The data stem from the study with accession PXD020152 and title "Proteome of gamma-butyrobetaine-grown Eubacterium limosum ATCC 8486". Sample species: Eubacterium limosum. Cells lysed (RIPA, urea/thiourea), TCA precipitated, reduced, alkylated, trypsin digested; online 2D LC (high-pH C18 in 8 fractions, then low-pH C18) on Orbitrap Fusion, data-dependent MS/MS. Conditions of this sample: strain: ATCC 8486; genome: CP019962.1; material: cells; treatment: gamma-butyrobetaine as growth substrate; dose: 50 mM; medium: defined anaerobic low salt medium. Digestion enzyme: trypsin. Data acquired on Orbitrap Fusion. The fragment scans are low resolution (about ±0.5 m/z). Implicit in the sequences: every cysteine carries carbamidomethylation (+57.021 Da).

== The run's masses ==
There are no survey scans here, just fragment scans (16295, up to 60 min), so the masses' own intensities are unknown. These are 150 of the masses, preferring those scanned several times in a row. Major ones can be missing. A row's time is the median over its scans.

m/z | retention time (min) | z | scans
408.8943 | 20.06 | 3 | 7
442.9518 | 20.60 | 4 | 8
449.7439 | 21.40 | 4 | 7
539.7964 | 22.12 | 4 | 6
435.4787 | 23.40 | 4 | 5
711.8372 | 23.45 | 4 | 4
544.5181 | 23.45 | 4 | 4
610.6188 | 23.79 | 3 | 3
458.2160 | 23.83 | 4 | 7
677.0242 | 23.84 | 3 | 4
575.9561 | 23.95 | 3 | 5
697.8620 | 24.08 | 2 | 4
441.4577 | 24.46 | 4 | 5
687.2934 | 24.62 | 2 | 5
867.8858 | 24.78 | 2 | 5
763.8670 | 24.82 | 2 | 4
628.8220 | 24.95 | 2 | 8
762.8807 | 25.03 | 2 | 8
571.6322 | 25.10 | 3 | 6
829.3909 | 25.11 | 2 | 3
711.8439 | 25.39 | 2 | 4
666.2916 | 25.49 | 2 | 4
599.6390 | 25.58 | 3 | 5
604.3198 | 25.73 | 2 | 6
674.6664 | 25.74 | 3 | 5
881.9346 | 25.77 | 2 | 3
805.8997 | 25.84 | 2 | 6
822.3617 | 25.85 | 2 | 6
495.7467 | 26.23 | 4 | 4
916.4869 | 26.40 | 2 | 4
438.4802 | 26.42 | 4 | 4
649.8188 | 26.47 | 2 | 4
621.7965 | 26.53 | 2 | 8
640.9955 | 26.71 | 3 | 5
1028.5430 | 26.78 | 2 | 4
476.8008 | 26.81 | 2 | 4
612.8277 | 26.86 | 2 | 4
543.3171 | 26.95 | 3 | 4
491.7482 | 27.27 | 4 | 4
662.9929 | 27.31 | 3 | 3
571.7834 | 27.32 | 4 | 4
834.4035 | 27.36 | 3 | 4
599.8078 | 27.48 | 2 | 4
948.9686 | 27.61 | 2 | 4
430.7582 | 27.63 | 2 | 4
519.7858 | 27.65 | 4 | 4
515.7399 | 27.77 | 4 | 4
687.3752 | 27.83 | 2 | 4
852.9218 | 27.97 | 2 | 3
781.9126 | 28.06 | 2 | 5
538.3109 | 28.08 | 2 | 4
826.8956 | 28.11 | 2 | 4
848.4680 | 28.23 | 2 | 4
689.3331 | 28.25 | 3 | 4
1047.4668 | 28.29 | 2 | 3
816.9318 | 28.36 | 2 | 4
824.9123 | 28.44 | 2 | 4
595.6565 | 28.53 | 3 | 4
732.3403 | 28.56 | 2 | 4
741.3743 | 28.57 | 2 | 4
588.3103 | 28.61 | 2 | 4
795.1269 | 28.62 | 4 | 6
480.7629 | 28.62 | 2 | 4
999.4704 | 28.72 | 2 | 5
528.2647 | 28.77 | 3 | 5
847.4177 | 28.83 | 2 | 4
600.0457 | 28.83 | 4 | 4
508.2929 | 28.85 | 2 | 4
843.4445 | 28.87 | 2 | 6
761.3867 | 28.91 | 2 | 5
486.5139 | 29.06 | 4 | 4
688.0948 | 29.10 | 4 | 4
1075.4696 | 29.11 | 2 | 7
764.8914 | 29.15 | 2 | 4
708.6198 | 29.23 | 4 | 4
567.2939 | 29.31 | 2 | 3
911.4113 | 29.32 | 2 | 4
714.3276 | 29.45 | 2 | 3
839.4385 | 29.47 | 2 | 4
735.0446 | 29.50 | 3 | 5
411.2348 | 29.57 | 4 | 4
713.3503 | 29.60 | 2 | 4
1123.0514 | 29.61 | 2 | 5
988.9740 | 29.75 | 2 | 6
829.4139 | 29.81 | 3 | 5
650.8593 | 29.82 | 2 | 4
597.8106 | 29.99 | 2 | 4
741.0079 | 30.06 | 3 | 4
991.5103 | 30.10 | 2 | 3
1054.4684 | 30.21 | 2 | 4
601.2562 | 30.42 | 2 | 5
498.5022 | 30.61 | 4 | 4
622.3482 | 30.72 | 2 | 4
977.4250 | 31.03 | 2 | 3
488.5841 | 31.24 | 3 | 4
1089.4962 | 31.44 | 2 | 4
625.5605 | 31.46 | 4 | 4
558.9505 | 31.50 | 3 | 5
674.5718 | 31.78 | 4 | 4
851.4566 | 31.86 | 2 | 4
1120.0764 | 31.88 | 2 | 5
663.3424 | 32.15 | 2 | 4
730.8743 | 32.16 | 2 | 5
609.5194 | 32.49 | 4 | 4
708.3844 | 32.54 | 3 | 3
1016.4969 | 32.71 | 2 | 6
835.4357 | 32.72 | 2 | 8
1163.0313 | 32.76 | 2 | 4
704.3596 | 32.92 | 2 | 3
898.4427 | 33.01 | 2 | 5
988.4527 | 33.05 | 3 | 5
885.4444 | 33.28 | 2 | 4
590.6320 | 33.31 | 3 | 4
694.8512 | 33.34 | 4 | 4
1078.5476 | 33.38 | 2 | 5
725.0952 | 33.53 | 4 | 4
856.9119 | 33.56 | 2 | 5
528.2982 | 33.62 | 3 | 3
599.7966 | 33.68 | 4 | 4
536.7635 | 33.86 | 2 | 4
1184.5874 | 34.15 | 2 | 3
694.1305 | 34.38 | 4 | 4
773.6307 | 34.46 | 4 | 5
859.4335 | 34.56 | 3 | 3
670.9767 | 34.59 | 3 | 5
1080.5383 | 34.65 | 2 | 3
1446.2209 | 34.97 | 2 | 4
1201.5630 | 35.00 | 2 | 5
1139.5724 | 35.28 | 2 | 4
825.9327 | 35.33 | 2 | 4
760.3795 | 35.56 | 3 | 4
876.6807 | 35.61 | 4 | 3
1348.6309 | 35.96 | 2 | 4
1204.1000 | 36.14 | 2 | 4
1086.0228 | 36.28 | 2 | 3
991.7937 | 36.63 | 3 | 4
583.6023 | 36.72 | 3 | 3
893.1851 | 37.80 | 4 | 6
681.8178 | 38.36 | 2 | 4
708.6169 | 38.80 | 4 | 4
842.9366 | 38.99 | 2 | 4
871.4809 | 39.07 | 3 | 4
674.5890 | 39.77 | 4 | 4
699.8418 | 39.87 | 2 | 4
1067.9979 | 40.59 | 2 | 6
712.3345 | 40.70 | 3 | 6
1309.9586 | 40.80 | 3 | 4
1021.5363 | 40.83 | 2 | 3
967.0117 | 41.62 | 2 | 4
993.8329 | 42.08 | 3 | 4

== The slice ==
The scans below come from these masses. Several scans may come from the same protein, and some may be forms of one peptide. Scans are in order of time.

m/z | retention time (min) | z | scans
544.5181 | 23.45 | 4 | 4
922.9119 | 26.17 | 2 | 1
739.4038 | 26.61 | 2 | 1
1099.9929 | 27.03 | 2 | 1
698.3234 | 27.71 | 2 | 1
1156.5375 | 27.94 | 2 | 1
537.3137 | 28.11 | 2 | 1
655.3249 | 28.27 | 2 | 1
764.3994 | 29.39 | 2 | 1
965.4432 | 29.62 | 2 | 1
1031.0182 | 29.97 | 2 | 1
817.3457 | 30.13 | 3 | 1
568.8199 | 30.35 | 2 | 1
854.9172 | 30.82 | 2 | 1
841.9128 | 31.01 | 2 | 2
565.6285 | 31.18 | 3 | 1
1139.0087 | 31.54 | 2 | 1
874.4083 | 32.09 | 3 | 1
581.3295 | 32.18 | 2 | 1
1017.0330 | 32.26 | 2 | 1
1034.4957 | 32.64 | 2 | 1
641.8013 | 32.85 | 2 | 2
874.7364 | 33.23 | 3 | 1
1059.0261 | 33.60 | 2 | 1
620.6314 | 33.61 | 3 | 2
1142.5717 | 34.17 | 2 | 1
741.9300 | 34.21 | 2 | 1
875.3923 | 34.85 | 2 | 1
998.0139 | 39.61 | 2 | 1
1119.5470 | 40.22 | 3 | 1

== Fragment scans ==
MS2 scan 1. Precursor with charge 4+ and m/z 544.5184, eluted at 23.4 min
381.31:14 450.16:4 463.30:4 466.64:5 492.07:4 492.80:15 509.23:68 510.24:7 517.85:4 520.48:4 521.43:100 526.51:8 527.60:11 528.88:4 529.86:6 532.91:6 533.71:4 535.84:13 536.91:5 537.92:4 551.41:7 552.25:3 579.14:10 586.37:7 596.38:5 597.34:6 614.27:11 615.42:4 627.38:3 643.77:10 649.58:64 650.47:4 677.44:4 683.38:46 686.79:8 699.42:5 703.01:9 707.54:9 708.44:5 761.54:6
Shortlist: {"KTPDGDFKDICHPITSSTR": "confident, 99%"}
From: Putative septation protein SpoVG (spoVG, A0AAC9QTK1)
Peak assignments: y17 3+ 649.58; y18 3+ 683.38; b7 2+ or y7 2+ 381.31; b6 614.27; y11 2+ or y17-H2O 3+ 643.77; y5 551.41; y9 2+ 529.86; b6-H2O 596.38; b6 iso1 615.42; y5 iso1 552.25

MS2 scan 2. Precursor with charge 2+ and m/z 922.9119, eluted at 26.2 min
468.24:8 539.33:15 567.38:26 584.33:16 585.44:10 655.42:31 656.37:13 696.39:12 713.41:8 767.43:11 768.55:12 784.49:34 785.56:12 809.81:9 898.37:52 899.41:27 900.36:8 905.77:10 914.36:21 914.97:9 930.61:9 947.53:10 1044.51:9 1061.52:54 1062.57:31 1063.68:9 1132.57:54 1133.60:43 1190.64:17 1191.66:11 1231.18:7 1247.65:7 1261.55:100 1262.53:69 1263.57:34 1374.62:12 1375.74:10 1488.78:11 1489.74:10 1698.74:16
Shortlist: {"AGVENIEAYNEGCQYK": "confident, 99%"}
From: YhaN AAA domain-containing protein (B2M23_11885, A0AAC9W300)
Peak assignments: y10 1261.55; y10 iso1 1262.53; y9 1132.57; y8 1061.52; y7 898.37; y9 iso1 1133.60; b8 or y6 784.49; y5 655.42; y8 iso1 1062.57; y7 iso1 899.41; b6-NH3 567.38; b11 1190.64; b6 584.33; b15 1698.74; y5 iso1 656.37; b7-NH3 696.39; y11 1374.62; b11 iso1 1191.66; y12 1488.78; b8-NH3 or y6-NH3 767.43; y11 iso1 1375.74; y12 iso1 1489.74; b9 947.53; b10-NH3 or y8-NH3 1044.51; b7 713.41; b12 1247.65

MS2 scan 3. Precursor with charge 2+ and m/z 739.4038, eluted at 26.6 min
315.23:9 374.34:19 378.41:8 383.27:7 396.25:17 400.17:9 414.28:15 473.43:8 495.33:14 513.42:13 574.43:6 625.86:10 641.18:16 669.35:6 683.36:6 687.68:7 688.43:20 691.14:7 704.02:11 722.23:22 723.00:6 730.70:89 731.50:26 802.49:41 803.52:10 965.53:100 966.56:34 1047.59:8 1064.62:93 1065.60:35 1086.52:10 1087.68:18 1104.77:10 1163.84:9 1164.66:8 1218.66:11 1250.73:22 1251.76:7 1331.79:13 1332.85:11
Shortlist: {"INSVVYNNTVNIK": "confident, 99%"}
From: YhaN AAA domain-containing protein (B2M23_11885, A0AAC9W300)
Peak assignments: y8 965.53; y9 1064.62; parent-H2O 2+ 730.70; y7 802.49; y9 iso1 1065.60; y8 iso1 966.56; y11 1250.73; y6 688.43; y3 374.34; b10-NH3 1087.68; b4-H2O 396.25; b4 414.28; b5-H2O 495.33; b5 513.42; b12 1331.79; b12 iso1 1332.85; b11 1218.66; y11 2+ 625.86; y7 iso1 803.52; b10-H2O 1086.52; y10 1163.84; b3 315.23; y9-NH3 1047.59; y4 473.43; y10 iso1 1164.66; y11 iso1 1251.76; y5 574.43; y12 2+ 683.36

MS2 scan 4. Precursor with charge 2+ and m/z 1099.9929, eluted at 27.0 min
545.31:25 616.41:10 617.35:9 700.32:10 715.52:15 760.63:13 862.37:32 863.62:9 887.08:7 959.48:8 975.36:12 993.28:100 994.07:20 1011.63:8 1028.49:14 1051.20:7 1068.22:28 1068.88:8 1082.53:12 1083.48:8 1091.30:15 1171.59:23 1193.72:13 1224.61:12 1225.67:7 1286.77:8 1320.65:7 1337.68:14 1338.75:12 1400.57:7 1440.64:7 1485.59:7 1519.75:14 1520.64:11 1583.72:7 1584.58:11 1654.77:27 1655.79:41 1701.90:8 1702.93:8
Shortlist: {"VDPDAGEDDNPVIM[Oxidation]VAPDGEK": "confident, 99%"}
From: YhaN AAA domain-containing protein (B2M23_11885, A0AAC9W300)
Peak assignments: y19 2+ 993.28; y8 862.37; b16 1654.77; y5 545.31; y11 1171.59; parent-H2O 2+ 1091.30; y7 715.52; b10 1028.49; b13 1337.68; b13 iso1 1338.75; b12 1224.61; y6 616.41; y16 iso1 1702.93; y16 1701.90; y17 2+ 887.08; b15 1583.72; b13-NH3 1320.65; b12 iso1 1225.67

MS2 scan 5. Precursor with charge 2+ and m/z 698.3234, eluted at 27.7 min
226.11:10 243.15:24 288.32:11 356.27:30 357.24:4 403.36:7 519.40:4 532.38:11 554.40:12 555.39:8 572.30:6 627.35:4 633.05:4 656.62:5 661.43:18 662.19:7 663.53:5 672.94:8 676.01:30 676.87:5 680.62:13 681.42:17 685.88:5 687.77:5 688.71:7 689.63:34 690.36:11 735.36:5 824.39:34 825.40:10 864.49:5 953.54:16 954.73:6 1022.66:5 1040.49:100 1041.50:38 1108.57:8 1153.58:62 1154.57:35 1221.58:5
Shortlist: {"NQISEYEEDLR": "confident, 99%"}
From: YhaN AAA domain-containing protein (B2M23_11885, A0AAC9W300)
Peak assignments: y8 1040.49; y9 1153.58; y8 iso1 1041.50; y9 iso1 1154.57; y6 824.39; parent-H2O 2+ 689.63; b3 356.27; b2 243.15; y5 661.43; y7 953.54; b5-H2O 554.40; y2 288.32; y4 532.38; b2-NH3 226.11; y6 iso1 825.40; b9 1108.57; y3 403.36; b5 572.30; y7 iso1 954.73; b7 864.49; b10 1221.58; b6 735.36; y8-H2O 1022.66; b3 iso1 357.24

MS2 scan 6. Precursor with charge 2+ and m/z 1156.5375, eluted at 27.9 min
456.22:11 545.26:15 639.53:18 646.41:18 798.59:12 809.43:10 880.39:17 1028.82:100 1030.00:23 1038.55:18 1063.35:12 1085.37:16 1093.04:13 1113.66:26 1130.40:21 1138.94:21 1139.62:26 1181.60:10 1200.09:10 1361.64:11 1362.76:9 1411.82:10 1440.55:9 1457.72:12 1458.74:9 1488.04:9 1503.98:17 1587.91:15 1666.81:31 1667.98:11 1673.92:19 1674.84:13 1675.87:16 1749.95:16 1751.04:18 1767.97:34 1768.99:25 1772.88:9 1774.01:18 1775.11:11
Shortlist: {"GAQPSVVSEGNFTSAAYTPN[Deamidated]GEK": "fairly confident, 90%"}
From: TolB protein (B2M23_14080, A0AAC9QVQ4)
Peak assignments: y20 2+ 1028.82; b18 1767.97; b17 1666.81; y11 1139.62; b18 iso1 1768.99; y16 1673.92; b7 639.53; y6 646.41; b18-H2O iso1 1751.04; y10 1038.55; b16 1503.98; y8 880.39; b18-H2O 1749.95; y5 545.26; y16 iso1 1674.84; y14 1457.72; b14 1361.64; b17 iso1 1667.98; y7 809.43; y14 iso1 1458.74; b14 iso1 1362.76; y17 1772.88

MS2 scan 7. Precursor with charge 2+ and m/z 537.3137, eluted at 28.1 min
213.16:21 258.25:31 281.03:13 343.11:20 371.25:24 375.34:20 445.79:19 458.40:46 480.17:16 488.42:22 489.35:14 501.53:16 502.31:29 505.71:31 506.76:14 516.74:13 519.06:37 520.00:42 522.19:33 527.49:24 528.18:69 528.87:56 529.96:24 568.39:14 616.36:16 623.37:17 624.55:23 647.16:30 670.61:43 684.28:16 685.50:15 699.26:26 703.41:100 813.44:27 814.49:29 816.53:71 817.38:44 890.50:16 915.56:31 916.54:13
Shortlist: {"SAVLSQIDLK": "confident, 99%"}
From: Cyclic-di-AMP phosphodiesterase (B2M23_03060, A0AAC9QRZ0)
Peak assignments: y6 703.41; y7 816.53; parent-H2O 2+ 528.18; b5 or y8 2+ 458.40; y7 iso1 817.38; y8 915.56; b3 258.25; b8 814.49; b4 371.25; y4 488.42; y3 375.34; y5 616.36; b6-H2O 568.39; y8 iso1 916.54

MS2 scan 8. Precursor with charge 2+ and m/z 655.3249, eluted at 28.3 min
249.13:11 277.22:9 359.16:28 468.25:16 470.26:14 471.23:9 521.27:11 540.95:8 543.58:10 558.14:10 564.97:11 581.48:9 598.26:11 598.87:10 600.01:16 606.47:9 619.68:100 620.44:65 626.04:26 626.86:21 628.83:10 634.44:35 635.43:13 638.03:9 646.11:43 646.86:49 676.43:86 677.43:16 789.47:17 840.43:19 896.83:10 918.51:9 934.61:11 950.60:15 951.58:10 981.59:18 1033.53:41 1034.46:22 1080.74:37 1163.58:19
Shortlist: {"LYDELGGGNMIK": "confident, 99%"}
From: YhaN AAA domain-containing protein (B2M23_11885, A0AAC9W300)
Peak assignments: y7 676.43; parent-H2O 2+ 646.11; y10 1033.53; b5 634.44; y10 iso1 1034.46; b11 1163.58; y8 789.47; y7 iso1 677.43; b5 iso1 635.43; a2 249.13; b4 521.27; y11 2+ 598.87; b2 277.22; y9 918.51

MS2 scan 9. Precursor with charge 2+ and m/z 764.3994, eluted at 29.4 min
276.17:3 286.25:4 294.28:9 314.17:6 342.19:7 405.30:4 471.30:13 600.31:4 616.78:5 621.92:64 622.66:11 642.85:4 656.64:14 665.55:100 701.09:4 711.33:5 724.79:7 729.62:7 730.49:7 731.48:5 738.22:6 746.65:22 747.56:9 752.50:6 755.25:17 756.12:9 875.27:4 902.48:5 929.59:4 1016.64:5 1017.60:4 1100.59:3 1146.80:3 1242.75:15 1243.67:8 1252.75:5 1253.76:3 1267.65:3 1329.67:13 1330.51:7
Shortlist: {"VVSPENGDLLDIEK": "fairly confident, 90%"}
From: YhaN AAA domain-containing protein (B2M23_11885, A0AAC9W300)
Peak assignments: y12 2+ 665.55; y11 2+ 621.92; parent-H2O 2+ 755.25; y11 1242.75; y12-H2O 2+ 656.64; y12 1329.67; y11 iso1 1243.67; y12 iso1 1330.51; y6 730.49; y9 1016.64; y8 902.48; b12 1252.75; y5-NH3 600.31; y9 iso1 1017.60; b3 286.25; y2 276.17; b12 iso1 1253.76

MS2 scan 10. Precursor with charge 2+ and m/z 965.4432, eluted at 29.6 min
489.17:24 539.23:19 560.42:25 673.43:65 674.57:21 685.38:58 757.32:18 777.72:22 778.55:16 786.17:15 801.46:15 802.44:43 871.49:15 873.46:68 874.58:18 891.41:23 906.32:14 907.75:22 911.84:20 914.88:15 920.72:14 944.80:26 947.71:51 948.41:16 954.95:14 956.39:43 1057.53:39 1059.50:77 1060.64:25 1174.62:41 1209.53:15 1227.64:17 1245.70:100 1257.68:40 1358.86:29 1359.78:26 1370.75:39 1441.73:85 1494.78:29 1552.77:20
Shortlist: {"DAEQQIADGEAELAEGQR": "confident, 99%"}
From: ABC3 transporter permease C-terminal domain-containing protein (B2M23_01360, A0AAC9QRE9)
Peak assignments: y12 1245.70; b14 1441.73; y10 1059.50; y8 873.46; y6 673.43; b6 685.38; parent-H2O 2+ 956.39; y7 802.44; y11 1174.62; b12 1257.68; b13 1370.75; b10 1057.53; y13 1358.86; y13 iso1 1359.78; y10 iso1 1060.64; y5 560.42; y4 489.17; y6 iso1 674.57; b15-H2O 1552.77; y8 iso1 874.58; y12-H2O 1227.64; b8 871.49

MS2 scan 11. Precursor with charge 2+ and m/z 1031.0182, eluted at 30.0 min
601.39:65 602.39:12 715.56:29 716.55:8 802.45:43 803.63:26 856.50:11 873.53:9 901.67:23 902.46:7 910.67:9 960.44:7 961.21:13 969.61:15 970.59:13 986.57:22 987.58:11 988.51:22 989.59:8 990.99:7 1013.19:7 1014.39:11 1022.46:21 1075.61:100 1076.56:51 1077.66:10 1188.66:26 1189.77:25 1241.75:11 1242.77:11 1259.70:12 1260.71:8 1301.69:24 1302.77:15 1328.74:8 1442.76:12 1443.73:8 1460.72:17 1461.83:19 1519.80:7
Shortlist: {"LQGENSMLISSVSNPVETR": "confident, 99%"}
From: YhaN AAA domain-containing protein (B2M23_11885, A0AAC9W300)
Peak assignments: y10 1075.61; y5 601.39; y10 iso1 1076.56; y7 802.45; y6 715.56; y7 iso1 803.63; y11 1188.66; y12 1301.69; y8 or y17-H2O 2+ 901.67; y9 988.51; b9 986.57; b14 iso1 1461.83; b14 1460.72; y12 iso1 1302.77; b9-NH3 969.61; b12 1259.70; b14-H2O 1442.76; y5 iso1 602.39; b9 iso1 987.58; b8-NH3 856.50; b12-H2O 1241.75; b8 873.53; y17 2+ 910.67; b13-H2O 1328.74; b12 iso1 1260.71; y9 iso1 989.59; y6 iso1 716.55; y14 1519.80

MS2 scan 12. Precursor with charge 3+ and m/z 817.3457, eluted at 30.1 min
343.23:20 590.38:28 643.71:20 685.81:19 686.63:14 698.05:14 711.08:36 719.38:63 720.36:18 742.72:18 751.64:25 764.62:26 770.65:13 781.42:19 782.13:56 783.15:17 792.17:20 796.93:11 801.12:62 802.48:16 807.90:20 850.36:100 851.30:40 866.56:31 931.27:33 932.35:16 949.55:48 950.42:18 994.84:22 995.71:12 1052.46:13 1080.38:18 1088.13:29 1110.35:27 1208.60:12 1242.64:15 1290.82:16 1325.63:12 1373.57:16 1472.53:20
Shortlist: {"FKPWGSDTYCGAMVMEQDDGR": "confident, 99%"}
From: YhaN AAA domain-containing protein (B2M23_11885, A0AAC9W300)
Peak assignments: y7 850.36; y6 719.38; b14 2+ 801.12; y8 949.55; y7 iso1 851.30; b16 2+ 931.27; b15 2+ 866.56; y19 2+ 1088.13; y5 590.38; b19 2+ 1110.35; b13 2+ 751.64; b17 2+ 994.84; y14-H2O 2+ 807.90; b14-H2O 2+ 792.17; b12 2+ 685.81; b13-H2O 2+ or b13-NH3 2+ 742.72; y9 1080.38; y8 iso1 950.42; y6 iso1 720.36; b10 1242.64; b18 2+ 1052.46; y11 1208.60

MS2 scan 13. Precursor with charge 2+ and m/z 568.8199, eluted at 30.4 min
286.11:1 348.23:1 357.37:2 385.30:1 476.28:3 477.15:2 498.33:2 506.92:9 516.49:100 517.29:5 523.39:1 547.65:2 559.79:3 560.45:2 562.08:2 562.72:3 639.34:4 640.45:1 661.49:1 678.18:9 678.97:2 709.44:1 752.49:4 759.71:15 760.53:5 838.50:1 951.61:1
Shortlist: {"IGDVLYSITR": "fairly confident, 90%"}
From: YhaN AAA domain-containing protein (B2M23_11885, A0AAC9W300)
Peak assignments: y5 639.34; y6 752.49; y4 476.28; parent-H2O 2+ 559.79; b5 498.33; y5 iso1 640.45

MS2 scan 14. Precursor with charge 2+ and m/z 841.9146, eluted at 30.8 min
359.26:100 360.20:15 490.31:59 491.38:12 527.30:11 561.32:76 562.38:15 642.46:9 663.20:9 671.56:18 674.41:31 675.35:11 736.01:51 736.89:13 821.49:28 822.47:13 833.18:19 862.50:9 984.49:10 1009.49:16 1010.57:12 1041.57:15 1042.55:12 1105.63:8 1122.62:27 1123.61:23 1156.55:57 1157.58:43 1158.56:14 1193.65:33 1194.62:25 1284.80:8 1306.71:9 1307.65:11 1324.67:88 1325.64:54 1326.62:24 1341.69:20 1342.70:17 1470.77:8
Shortlist: {"VIEGQN[Deamidated]GYFIAMPSR": "confident, 99%"}
From: Putative septation protein SpoVG (spoVG, A0AAC9QTK1)
Peak assignments: y3 359.26; b12 1324.67; y5 561.32; y4 490.31; y10 1156.55; b12 iso1 1325.64; y13 2+ 736.01; y10 iso1 1157.58; b11 1193.65; y6 674.41; y7 821.49; b10 1122.62; b11 iso1 1194.62; b10 iso1 1123.61; y12 1341.69; parent-H2O 2+ 833.18; y12 2+ 671.56; y12 iso1 1342.70; b9 1009.49; y3 iso1 360.20; y9 1041.57; y5 iso1 562.38; y7 iso1 822.47; b9 iso1 1010.57; y4 iso1 491.38; y9 iso1 1042.55; b12-NH3 1307.65; y6 iso1 675.35; b5 527.30; y8 984.49; b6 642.46; b8 862.50; b12-H2O 1306.71; b10-NH3 1105.63; y13 1470.77; y11 1284.80

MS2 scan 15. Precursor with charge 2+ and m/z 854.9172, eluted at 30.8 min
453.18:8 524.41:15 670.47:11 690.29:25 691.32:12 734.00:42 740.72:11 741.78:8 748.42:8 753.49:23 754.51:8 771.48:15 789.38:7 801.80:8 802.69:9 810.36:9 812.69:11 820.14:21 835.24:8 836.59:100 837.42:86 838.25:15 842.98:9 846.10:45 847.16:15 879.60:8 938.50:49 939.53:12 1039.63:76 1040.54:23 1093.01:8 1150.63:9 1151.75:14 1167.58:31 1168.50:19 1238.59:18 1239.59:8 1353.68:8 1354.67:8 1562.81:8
Shortlist: {"ELLDAQTTFDDEIAK": "confident, 99%"}
From: ABC3 transporter permease C-terminal domain-containing protein (B2M23_01360, A0AAC9QRE9)
Peak assignments: y7 837.42; y9 1039.63; y8 938.50; parent-H2O 2+ 846.10; y13 2+ 734.00; y10 1167.58; y6 690.29; b7-H2O 753.49; y9 iso1 1040.54; y10 iso1 1168.50; y11 1238.59; b5-H2O 524.41; y7 iso1 838.25; b7 771.48; y8 iso1 939.53; y6 iso1 691.32; b6 670.47; y10-NH3 1150.63; b4-H2O 453.18; y12 iso1 1354.67; y12 1353.68; y11 iso1 1239.59

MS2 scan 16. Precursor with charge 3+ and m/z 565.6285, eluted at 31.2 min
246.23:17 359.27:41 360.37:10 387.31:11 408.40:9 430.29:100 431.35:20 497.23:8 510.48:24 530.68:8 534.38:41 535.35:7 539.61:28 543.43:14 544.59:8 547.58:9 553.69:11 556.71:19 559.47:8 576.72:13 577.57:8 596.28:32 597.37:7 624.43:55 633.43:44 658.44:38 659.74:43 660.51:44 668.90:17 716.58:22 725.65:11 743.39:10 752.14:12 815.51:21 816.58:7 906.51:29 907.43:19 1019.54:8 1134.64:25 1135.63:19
Shortlist: {"EADELSHAALDIALAR": "fairly confident, 90%"}
From: Cyclic-di-AMP phosphodiesterase (B2M23_03060, A0AAC9QRZ0)
Peak assignments: y4 430.29; b12-H2O 2+ 624.43; b12 2+ 633.43; y3 359.27; y6 658.44; b10-H2O 2+ 510.48; b14-H2O 2+ 716.58; y4 iso1 431.35; y2 246.23; b13 2+ 668.90; y5 543.43; b11 2+ 576.72; b15-H2O 2+ 752.14; b14 2+ 725.65; y3 iso1 360.37; b10-H2O 1019.54

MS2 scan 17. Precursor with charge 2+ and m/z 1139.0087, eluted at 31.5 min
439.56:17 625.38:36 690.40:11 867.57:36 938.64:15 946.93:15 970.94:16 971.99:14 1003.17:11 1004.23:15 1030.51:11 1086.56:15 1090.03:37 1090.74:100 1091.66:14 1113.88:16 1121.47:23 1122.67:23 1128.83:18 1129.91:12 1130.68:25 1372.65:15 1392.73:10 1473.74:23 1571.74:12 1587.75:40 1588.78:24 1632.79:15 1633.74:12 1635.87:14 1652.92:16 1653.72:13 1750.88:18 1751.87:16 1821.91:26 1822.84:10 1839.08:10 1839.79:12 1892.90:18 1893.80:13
Shortlist: {"EAAIAAYNTDENFNQWYEK": "confident, 99%"}
From: ABC transporter substrate-binding protein (B2M23_19660, A0AAC9W4Z1)
Peak assignments: y12 1587.75; y4 625.38; y6 867.57; y14 1821.91; y12 iso1 1588.78; y11 1473.74; y13 1750.88; y15 1892.90; y8 1128.83; b15 1652.92; y13 iso1 1751.87; y10 1372.65; y15 2+ 946.93; b15-NH3 1635.87; y15 iso1 1893.80; y8 iso1 1129.91; b7 690.40; y14 iso1 1822.84; b13-H2O 1392.73

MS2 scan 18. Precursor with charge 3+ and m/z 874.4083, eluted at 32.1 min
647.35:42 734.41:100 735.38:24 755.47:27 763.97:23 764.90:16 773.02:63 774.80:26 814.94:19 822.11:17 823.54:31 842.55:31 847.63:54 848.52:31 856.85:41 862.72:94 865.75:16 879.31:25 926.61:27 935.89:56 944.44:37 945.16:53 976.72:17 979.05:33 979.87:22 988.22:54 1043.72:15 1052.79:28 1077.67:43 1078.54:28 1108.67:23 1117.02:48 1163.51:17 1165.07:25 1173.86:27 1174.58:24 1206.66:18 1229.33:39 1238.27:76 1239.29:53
Shortlist: {"ELEEVTHNQTSFETELSEELEK": "fairly confident, 90%"}
From: YhaN AAA domain-containing protein (B2M23_11885, A0AAC9W300)
Peak assignments: y6 734.41; b21 2+ 1238.27; b13 2+ 773.02; b17 2+ 988.22; y7 847.63; b19 2+ 1117.02; y9 1077.67; y5 647.35; b16 2+ 944.44; y7 iso1 848.52; b14 2+ 823.54; y9 iso1 1078.54; b18 2+ 1052.79; b20 2+ 1173.86; y6 iso1 735.38; b13-H2O 2+ 763.97; y10 1206.66; b10-H2O 1163.51; y8 976.72; b18-H2O 2+ 1043.72

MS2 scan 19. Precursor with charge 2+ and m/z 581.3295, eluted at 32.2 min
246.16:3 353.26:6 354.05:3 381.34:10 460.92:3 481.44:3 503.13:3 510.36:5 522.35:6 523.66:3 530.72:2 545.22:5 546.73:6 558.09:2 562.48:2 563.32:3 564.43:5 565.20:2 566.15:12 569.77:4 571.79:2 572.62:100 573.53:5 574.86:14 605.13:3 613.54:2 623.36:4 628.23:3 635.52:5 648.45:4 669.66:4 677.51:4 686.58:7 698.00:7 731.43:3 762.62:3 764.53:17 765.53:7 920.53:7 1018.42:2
Shortlist: {"QLGVEIFEVK": "confident, 99%"}
From: ABC transporter substrate-binding protein (B2M23_19660, A0AAC9W4Z1)
Peak assignments: parent-H2O 2+ 572.62; y6 764.53; b4-NH3 381.34; y6 iso1 765.53; y8 920.53; y4 522.35; b5-NH3 510.36; y5 635.52; b6-NH3 623.36; y2 246.16; y8 2+ 460.92

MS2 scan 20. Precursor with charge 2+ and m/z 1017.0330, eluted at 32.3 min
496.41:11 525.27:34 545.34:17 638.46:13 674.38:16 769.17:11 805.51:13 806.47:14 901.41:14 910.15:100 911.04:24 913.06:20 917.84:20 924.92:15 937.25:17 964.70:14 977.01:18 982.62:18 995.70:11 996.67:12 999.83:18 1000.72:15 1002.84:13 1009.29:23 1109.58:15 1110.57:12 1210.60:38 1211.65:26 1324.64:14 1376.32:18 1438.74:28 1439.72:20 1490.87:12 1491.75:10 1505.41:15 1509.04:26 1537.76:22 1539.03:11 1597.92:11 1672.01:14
Shortlist: {"TLPIAVDITNNNELYTNK": "confident, 99%"}
From: ABC transporter substrate-binding protein (B2M23_19660, A0AAC9W4Z1)
Peak assignments: y16 2+ 910.15; y10 1210.60; y4 525.27; y12 1438.74; y10 iso1 1211.65; y13 1537.76; y12 iso1 1439.72; y9 1109.58; b8-NH3 806.47; b15 1672.01; b8-H2O 805.51; y5 638.46; y9 iso1 1110.57; b14-H2O 1490.87; b5 496.41; y8 995.70; b14-H2O iso1 1491.75

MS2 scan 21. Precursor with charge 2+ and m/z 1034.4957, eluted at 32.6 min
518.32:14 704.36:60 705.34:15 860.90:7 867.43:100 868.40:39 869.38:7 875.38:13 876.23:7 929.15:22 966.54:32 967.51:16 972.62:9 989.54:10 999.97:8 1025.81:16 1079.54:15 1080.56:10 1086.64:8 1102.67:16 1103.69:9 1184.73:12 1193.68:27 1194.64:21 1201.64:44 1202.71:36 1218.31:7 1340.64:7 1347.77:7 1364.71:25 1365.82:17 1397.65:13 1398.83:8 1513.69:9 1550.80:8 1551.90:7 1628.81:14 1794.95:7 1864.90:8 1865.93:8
Shortlist: {"VIEVDDGFNLVYGENEAGK": "confident, 99%"}
From: YhaN AAA domain-containing protein (B2M23_11885, A0AAC9W300)
Peak assignments: y8 867.43; y7 704.36; b11 1201.64; y8 iso1 868.40; b11 iso1 1202.71; y9 966.54; y11 1193.68; b12 1364.71; y11 iso1 1194.64; b12 iso1 1365.82; parent-H2O 2+ 1025.81; b10 1102.67; y9 iso1 967.51; y7 iso1 705.34; y10 1079.54; y5 518.32; b8 875.38; y13 1397.65; b11-NH3 1184.73; b9 989.54; y10 iso1 1080.56; b10 iso1 1103.69; b9-NH3 972.62; b17 1864.90; y13 iso1 1398.83; b17 iso1 1865.93; b14 1550.80; b8 iso1 876.23; b12-NH3 1347.77; y12 1340.64; b14 iso1 1551.90

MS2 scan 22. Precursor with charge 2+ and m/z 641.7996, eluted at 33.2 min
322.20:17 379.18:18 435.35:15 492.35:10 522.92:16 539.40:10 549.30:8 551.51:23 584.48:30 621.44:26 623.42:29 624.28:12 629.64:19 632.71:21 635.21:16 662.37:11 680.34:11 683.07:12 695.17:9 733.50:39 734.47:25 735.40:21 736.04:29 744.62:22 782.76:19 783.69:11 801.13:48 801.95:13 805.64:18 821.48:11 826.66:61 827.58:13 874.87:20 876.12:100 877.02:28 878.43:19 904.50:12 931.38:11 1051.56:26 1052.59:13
Shortlist: {"ACDMALEIFGR": "fairly confident, 90%"}
From: YhaN AAA domain-containing protein (B2M23_11885, A0AAC9W300)
Peak assignments: y9 or b9 1051.56; y5 621.44; y6 734.47; parent-H2O 2+ 632.71; y3 379.18; y7 805.64; b8 904.50; b6 662.37; y4 492.35; b5 549.30

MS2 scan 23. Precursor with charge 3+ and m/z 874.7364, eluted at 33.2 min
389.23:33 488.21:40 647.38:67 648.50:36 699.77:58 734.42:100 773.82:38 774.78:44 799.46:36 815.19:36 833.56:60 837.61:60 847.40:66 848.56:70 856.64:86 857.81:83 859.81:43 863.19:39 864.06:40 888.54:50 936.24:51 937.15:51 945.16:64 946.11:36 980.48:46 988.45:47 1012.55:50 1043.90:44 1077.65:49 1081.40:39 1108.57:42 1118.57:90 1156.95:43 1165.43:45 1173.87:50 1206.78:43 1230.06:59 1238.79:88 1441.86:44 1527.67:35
Compared with scan 18, this peptide measures about 0.98 Da heavier. Shared peaks include that scan's b17 2+, y5, y6, y7, y9 and y10.
Shortlist: {"ELEEVTHN[Deamidated]QTSFETELSEELEK": "tentative, 60%", "ELEEVTHNQ[Deamidated]TSFETELSEELEK": "doubtful, 20%"}
From: YhaN AAA domain-containing protein (B2M23_11885, A0AAC9W300), if the peptide is right
Peak assignments under the best match: y6 734.42; b21 2+ 1238.79; y5 647.38; y7 847.40; b16 2+ 945.16; b15 2+ 888.54; y9 1077.65; b17 2+ 988.45; y10 1206.78; b9 1081.40; b13 2+ 773.82; y5 iso1 648.50; y3 389.23

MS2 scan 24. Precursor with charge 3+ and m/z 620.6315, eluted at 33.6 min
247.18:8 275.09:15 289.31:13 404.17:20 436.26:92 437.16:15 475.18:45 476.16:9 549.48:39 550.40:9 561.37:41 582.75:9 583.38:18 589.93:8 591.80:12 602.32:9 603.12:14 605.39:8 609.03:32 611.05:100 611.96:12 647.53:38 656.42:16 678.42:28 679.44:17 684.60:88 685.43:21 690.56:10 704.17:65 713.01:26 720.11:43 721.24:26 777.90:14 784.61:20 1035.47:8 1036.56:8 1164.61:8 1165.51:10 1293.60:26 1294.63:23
Shortlist: {"EYEAFVDKAEEIFNR": "confident, 99%"}
From: YhaN AAA domain-containing protein (B2M23_11885, A0AAC9W300)
Peak assignments: y10 2+ 611.05; y3 436.26; y11 2+ 684.60; b12-H2O 2+ 704.17; b4-H2O 475.18; y12 2+ 720.11; y9 2+ 561.37; y4 549.48; b11-H2O 2+ 647.53; y5 678.42; b12 2+ 713.01; b11-H2O 1293.60; b11-H2O iso1 1294.63; y13 2+ 784.61; b3-H2O or y6 2+ 404.17; y5 iso1 679.44; b11 2+ 656.42; y3 iso1 437.16; b2-H2O or y4 2+ 275.09; y2 289.31; b10 2+ 591.80; b10-H2O 2+ 582.75; b4-H2O iso1 476.16; y4 iso1 550.40; b10-H2O 1164.61; b4 2+ 247.18; b9-NH3 1036.56; b9-H2O 1035.47

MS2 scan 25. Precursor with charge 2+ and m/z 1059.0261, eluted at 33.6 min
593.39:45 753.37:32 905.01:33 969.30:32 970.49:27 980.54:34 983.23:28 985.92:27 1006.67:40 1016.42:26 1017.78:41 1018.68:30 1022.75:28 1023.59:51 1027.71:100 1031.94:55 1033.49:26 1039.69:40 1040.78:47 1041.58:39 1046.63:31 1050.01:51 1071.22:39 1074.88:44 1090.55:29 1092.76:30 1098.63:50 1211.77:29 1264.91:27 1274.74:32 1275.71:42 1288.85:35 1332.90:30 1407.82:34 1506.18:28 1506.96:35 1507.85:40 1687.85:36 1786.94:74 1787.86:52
Shortlist: {"VADITENYIENYVYVSPK": "fairly confident, 90%"}
From: ABC3 transporter permease C-terminal domain-containing protein (B2M23_01360, A0AAC9QRE9)
Peak assignments: b15 1786.94; b15 iso1 1787.86; parent-H2O 2+ 1050.01; y9 1098.63; y5 593.39; b14 1687.85; y10 1211.77

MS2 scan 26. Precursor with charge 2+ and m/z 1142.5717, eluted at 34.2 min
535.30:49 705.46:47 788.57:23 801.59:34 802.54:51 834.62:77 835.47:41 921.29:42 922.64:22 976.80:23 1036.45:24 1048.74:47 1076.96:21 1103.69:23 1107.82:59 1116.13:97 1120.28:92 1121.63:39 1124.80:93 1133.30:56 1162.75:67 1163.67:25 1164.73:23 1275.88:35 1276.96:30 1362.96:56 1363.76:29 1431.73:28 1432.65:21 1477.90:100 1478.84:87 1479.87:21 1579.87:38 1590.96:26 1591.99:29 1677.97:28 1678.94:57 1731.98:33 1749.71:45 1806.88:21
Shortlist: {"FASATGASLDSLNTIEGLTDTAK via the M+1 peak": "fairly confident, 85%"}
From: ABC transporter substrate-binding protein (B2M23_19660, A0AAC9W4Z1)
Peak assignments: y14 1477.90; y14 iso1 1478.84; y8 834.62; y11 1162.75; y13 1362.96; parent-H2O 2+ 1133.30; b6 or y5 535.30; y10 1048.74; y7 705.46; y8 iso1 835.47; b12 1121.63; y12 1275.88; y12 iso1 1276.96; y15 iso1 1591.99; y13 iso1 1363.76; b15-H2O 1431.73; y16 1677.97; y15 1590.96; y11 iso1 1163.67; b9-H2O 788.57; b12-H2O 1103.69; b15-H2O iso1 1432.65

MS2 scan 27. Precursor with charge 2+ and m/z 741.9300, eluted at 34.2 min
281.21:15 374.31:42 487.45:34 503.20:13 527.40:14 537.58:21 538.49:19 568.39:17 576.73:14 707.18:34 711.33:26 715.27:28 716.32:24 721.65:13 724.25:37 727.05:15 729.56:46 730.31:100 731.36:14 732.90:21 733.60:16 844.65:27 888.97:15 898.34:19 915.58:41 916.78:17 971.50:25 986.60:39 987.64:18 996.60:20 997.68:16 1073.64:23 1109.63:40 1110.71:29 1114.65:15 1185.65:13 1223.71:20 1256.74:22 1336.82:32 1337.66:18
Shortlist: {"IIAAQAADELLNIK": "confident, 99%"}
From: Cyclic-di-AMP phosphodiesterase (B2M23_03060, A0AAC9QRZ0)
Peak assignments: y6 729.56; y3 374.31; y8 915.58; b11 1109.63; y9 986.60; y4 487.45; b13 1336.82; b11 iso1 1110.71; y7 844.65; y12 1256.74; parent-H2O 2+ 732.90; b12 1223.71; b10 996.60; y9 iso1 987.64; b13 iso1 1337.66; b6 568.39; y10 1114.65; b3-NH3 281.21; y11 1185.65

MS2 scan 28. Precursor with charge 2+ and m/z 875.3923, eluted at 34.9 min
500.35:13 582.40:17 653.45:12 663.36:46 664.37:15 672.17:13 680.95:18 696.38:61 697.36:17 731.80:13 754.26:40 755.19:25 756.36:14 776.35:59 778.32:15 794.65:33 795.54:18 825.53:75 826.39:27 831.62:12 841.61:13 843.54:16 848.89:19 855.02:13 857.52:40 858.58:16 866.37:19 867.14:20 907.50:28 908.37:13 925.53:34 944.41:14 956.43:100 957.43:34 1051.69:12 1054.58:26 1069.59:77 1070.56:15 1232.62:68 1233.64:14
Shortlist: {"ELFQYLMENDEYR": "confident, 99%"}
From: Cyclic-di-AMP phosphodiesterase (B2M23_03060, A0AAC9QRZ0)
Peak assignments: y7 956.43; y8 1069.59; y6 825.53; y9 1232.62; y5 696.38; b5-H2O 663.36; y7 iso1 957.43; b7 925.53; b7-H2O 907.50; y6 iso1 826.39; b8 1054.58; parent-H2O 2+ 866.37; y10 2+ 680.95; y4 582.40; y5 iso1 697.36; y8 iso1 1070.56; y9 iso1 1233.64; b7-H2O iso1 908.37; b4-H2O 500.35; a5 653.45

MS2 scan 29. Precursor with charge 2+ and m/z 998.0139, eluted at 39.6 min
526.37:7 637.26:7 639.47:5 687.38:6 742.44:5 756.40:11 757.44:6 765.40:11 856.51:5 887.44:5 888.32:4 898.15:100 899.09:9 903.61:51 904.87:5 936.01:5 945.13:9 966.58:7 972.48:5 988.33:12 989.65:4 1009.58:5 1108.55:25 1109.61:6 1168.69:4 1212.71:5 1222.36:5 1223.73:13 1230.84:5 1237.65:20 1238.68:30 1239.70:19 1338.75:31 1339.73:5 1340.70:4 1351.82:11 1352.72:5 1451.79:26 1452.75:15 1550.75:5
Shortlist: {"SLPFVLDDPFVQYDLAR": "confident, 99%"}
From: YhaN AAA domain-containing protein (B2M23_11885, A0AAC9W300)
Peak assignments: y15 2+ 898.15; y11 1338.75; y12 1451.79; y9 1108.55; y12 iso1 1452.75; y10 1223.73; y6 765.40; b9-H2O 966.58; y5 637.26; b5-H2O 526.37; y9 iso1 1109.61; b11 1230.84; y11 iso1 1339.73; y13 1550.75; b6-H2O 639.47; b11-H2O 1212.71; b8 887.44

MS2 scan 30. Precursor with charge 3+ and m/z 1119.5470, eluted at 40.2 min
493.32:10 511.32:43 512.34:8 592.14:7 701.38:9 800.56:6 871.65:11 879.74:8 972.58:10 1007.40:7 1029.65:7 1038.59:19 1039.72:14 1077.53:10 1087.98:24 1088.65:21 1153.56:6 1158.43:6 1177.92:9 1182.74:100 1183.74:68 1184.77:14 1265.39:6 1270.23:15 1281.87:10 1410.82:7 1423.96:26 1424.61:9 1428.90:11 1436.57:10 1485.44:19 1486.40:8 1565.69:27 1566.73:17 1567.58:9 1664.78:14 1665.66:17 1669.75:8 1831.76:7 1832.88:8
Shortlist: {"SPGGLVPETAEDEQEEYDEVPLTAVEAILQK": "fairly confident, 90%"}
From: YhaN AAA domain-containing protein (B2M23_11885, A0AAC9W300)
Peak assignments: y11 1182.74; y11 iso1 1183.74; b6 511.32; y25 2+ 1423.96; b20 2+ 1087.98; b11 or b19 2+ 1038.59; b28 2+ 1485.44; b24-H2O 2+ 1270.23; b27 2+ 1428.90; y8 871.65; y12 1281.87; y9 972.58; b6-H2O 493.32; y6 701.38; b17 iso1 1832.88; b6 iso1 512.34; b17 1831.76; y11 2+ 592.14; y7 800.56; b12 1153.56

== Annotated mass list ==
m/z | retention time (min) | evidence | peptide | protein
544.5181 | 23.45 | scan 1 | KTPDGDFKDICHPITSSTR | spoVG
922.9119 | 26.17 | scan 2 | AGVENIEAYNEGCQYK | YhaN AAA domain-containing protein (A0AAC9W300)
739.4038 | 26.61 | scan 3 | INSVVYNNTVNIK | YhaN AAA domain-containing protein (A0AAC9W300)
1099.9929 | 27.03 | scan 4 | VDPDAGEDDNPVIM[Oxidation]VAPDGEK | YhaN AAA domain-containing protein (A0AAC9W300)
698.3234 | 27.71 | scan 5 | NQISEYEEDLR | YhaN AAA domain-containing protein (A0AAC9W300)
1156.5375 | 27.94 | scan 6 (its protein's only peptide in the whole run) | GAQPSVVSEGNFTSAAYTPN[Deamidated]GEK | TolB protein (A0AAC9QVQ4) (rests on one peptide)
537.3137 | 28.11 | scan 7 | SAVLSQIDLK | Cyclic-di-AMP phosphodiesterase (A0AAC9QRZ0)
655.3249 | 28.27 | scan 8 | LYDELGGGNMIK | YhaN AAA domain-containing protein (A0AAC9W300)
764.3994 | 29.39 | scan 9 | VVSPENGDLLDIEK | YhaN AAA domain-containing protein (A0AAC9W300)
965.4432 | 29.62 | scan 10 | DAEQQIADGEAELAEGQR | ABC3 transporter permease C-terminal domain-containing protein (A0AAC9QRE9)
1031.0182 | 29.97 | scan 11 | LQGENSMLISSVSNPVETR | YhaN AAA domain-containing protein (A0AAC9W300)
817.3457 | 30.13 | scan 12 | FKPWGSDTYCGAMVMEQDDGR | YhaN AAA domain-containing protein (A0AAC9W300)
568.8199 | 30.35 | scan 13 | IGDVLYSITR | YhaN AAA domain-containing protein (A0AAC9W300)
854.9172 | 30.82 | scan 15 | ELLDAQTTFDDEIAK | ABC3 transporter permease C-terminal domain-containing protein (A0AAC9QRE9)
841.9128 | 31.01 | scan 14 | VIEGQN[Deamidated]GYFIAMPSR | spoVG
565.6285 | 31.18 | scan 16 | EADELSHAALDIALAR | Cyclic-di-AMP phosphodiesterase (A0AAC9QRZ0)
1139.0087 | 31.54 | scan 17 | EAAIAAYNTDENFNQWYEK | ABC transporter substrate-binding protein (A0AAC9W4Z1)
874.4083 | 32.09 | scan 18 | ELEEVTHNQTSFETELSEELEK | YhaN AAA domain-containing protein (A0AAC9W300)
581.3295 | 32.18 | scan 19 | QLGVEIFEVK | ABC transporter substrate-binding protein (A0AAC9W4Z1)
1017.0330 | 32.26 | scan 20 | TLPIAVDITNNNELYTNK | ABC transporter substrate-binding protein (A0AAC9W4Z1)
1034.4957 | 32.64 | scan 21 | VIEVDDGFNLVYGENEAGK | YhaN AAA domain-containing protein (A0AAC9W300)
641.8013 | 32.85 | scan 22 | ACDMALEIFGR | YhaN AAA domain-containing protein (A0AAC9W300)
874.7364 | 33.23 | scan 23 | ELEEVTHN[Deamidated]QTSFETELSEELEK (uncertain) | YhaN AAA domain-containing protein (A0AAC9W300), if the peptide is right
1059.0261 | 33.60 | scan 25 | VADITENYIENYVYVSPK | ABC3 transporter permease C-terminal domain-containing protein (A0AAC9QRE9)
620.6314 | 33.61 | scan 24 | EYEAFVDKAEEIFNR | YhaN AAA domain-containing protein (A0AAC9W300)
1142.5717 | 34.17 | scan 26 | FASATGASLDSLNTIEGLTDTAK via the M+1 peak | ABC transporter substrate-binding protein (A0AAC9W4Z1)
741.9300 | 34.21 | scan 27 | IIAAQAADELLNIK | Cyclic-di-AMP phosphodiesterase (A0AAC9QRZ0)
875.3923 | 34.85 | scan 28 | ELFQYLMENDEYR | Cyclic-di-AMP phosphodiesterase (A0AAC9QRZ0)
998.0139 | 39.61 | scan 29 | SLPFVLDDPFVQYDLAR | YhaN AAA domain-containing protein (A0AAC9W300)
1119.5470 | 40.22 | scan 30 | SPGGLVPETAEDEQEEYDEVPLTAVEAILQK | YhaN AAA domain-containing protein (A0AAC9W300)

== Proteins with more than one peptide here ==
- Scans 1 and 14: 2 peptides of Putative septation protein SpoVG (spoVG, A0AAC9QTK1). These scans cover residues 36-69 of its 108 residues.
- Scans 2, 3, 4, 5, 8, 9, 11, 12, 13, 18, 21, 22, 24, 29 and 30: 15 peptides of YhaN AAA domain-containing protein (B2M23_11885, A0AAC9W300). These scans cover residues 18-36, 67-87, 134-146, 439-469, 477-491, 512-549, 565-597, 614-632, 640-661, 678-687, 702-715 and 741-757 of its 799 residues. Scan 23 may belong here too.
- Scans 7, 16, 27 and 28: 4 peptides of Cyclic-di-AMP phosphodiesterase (B2M23_03060, A0AAC9QRZ0). These scans cover residues 201-210, 281-296, 387-399 and 572-585 of its 659 residues.
- Scans 10, 15 and 25: 3 peptides of ABC3 transporter permease C-terminal domain-containing protein (B2M23_01360, A0AAC9QRE9). These scans cover residues 277-291, 298-315 and 897-914 of its 1106 residues.
- Scans 17, 19, 20 and 26: 4 peptides of ABC transporter substrate-binding protein (B2M23_19660, A0AAC9W4Z1). These scans cover residues 181-203, 230-239, 402-419 and 457-475 of its 485 residues.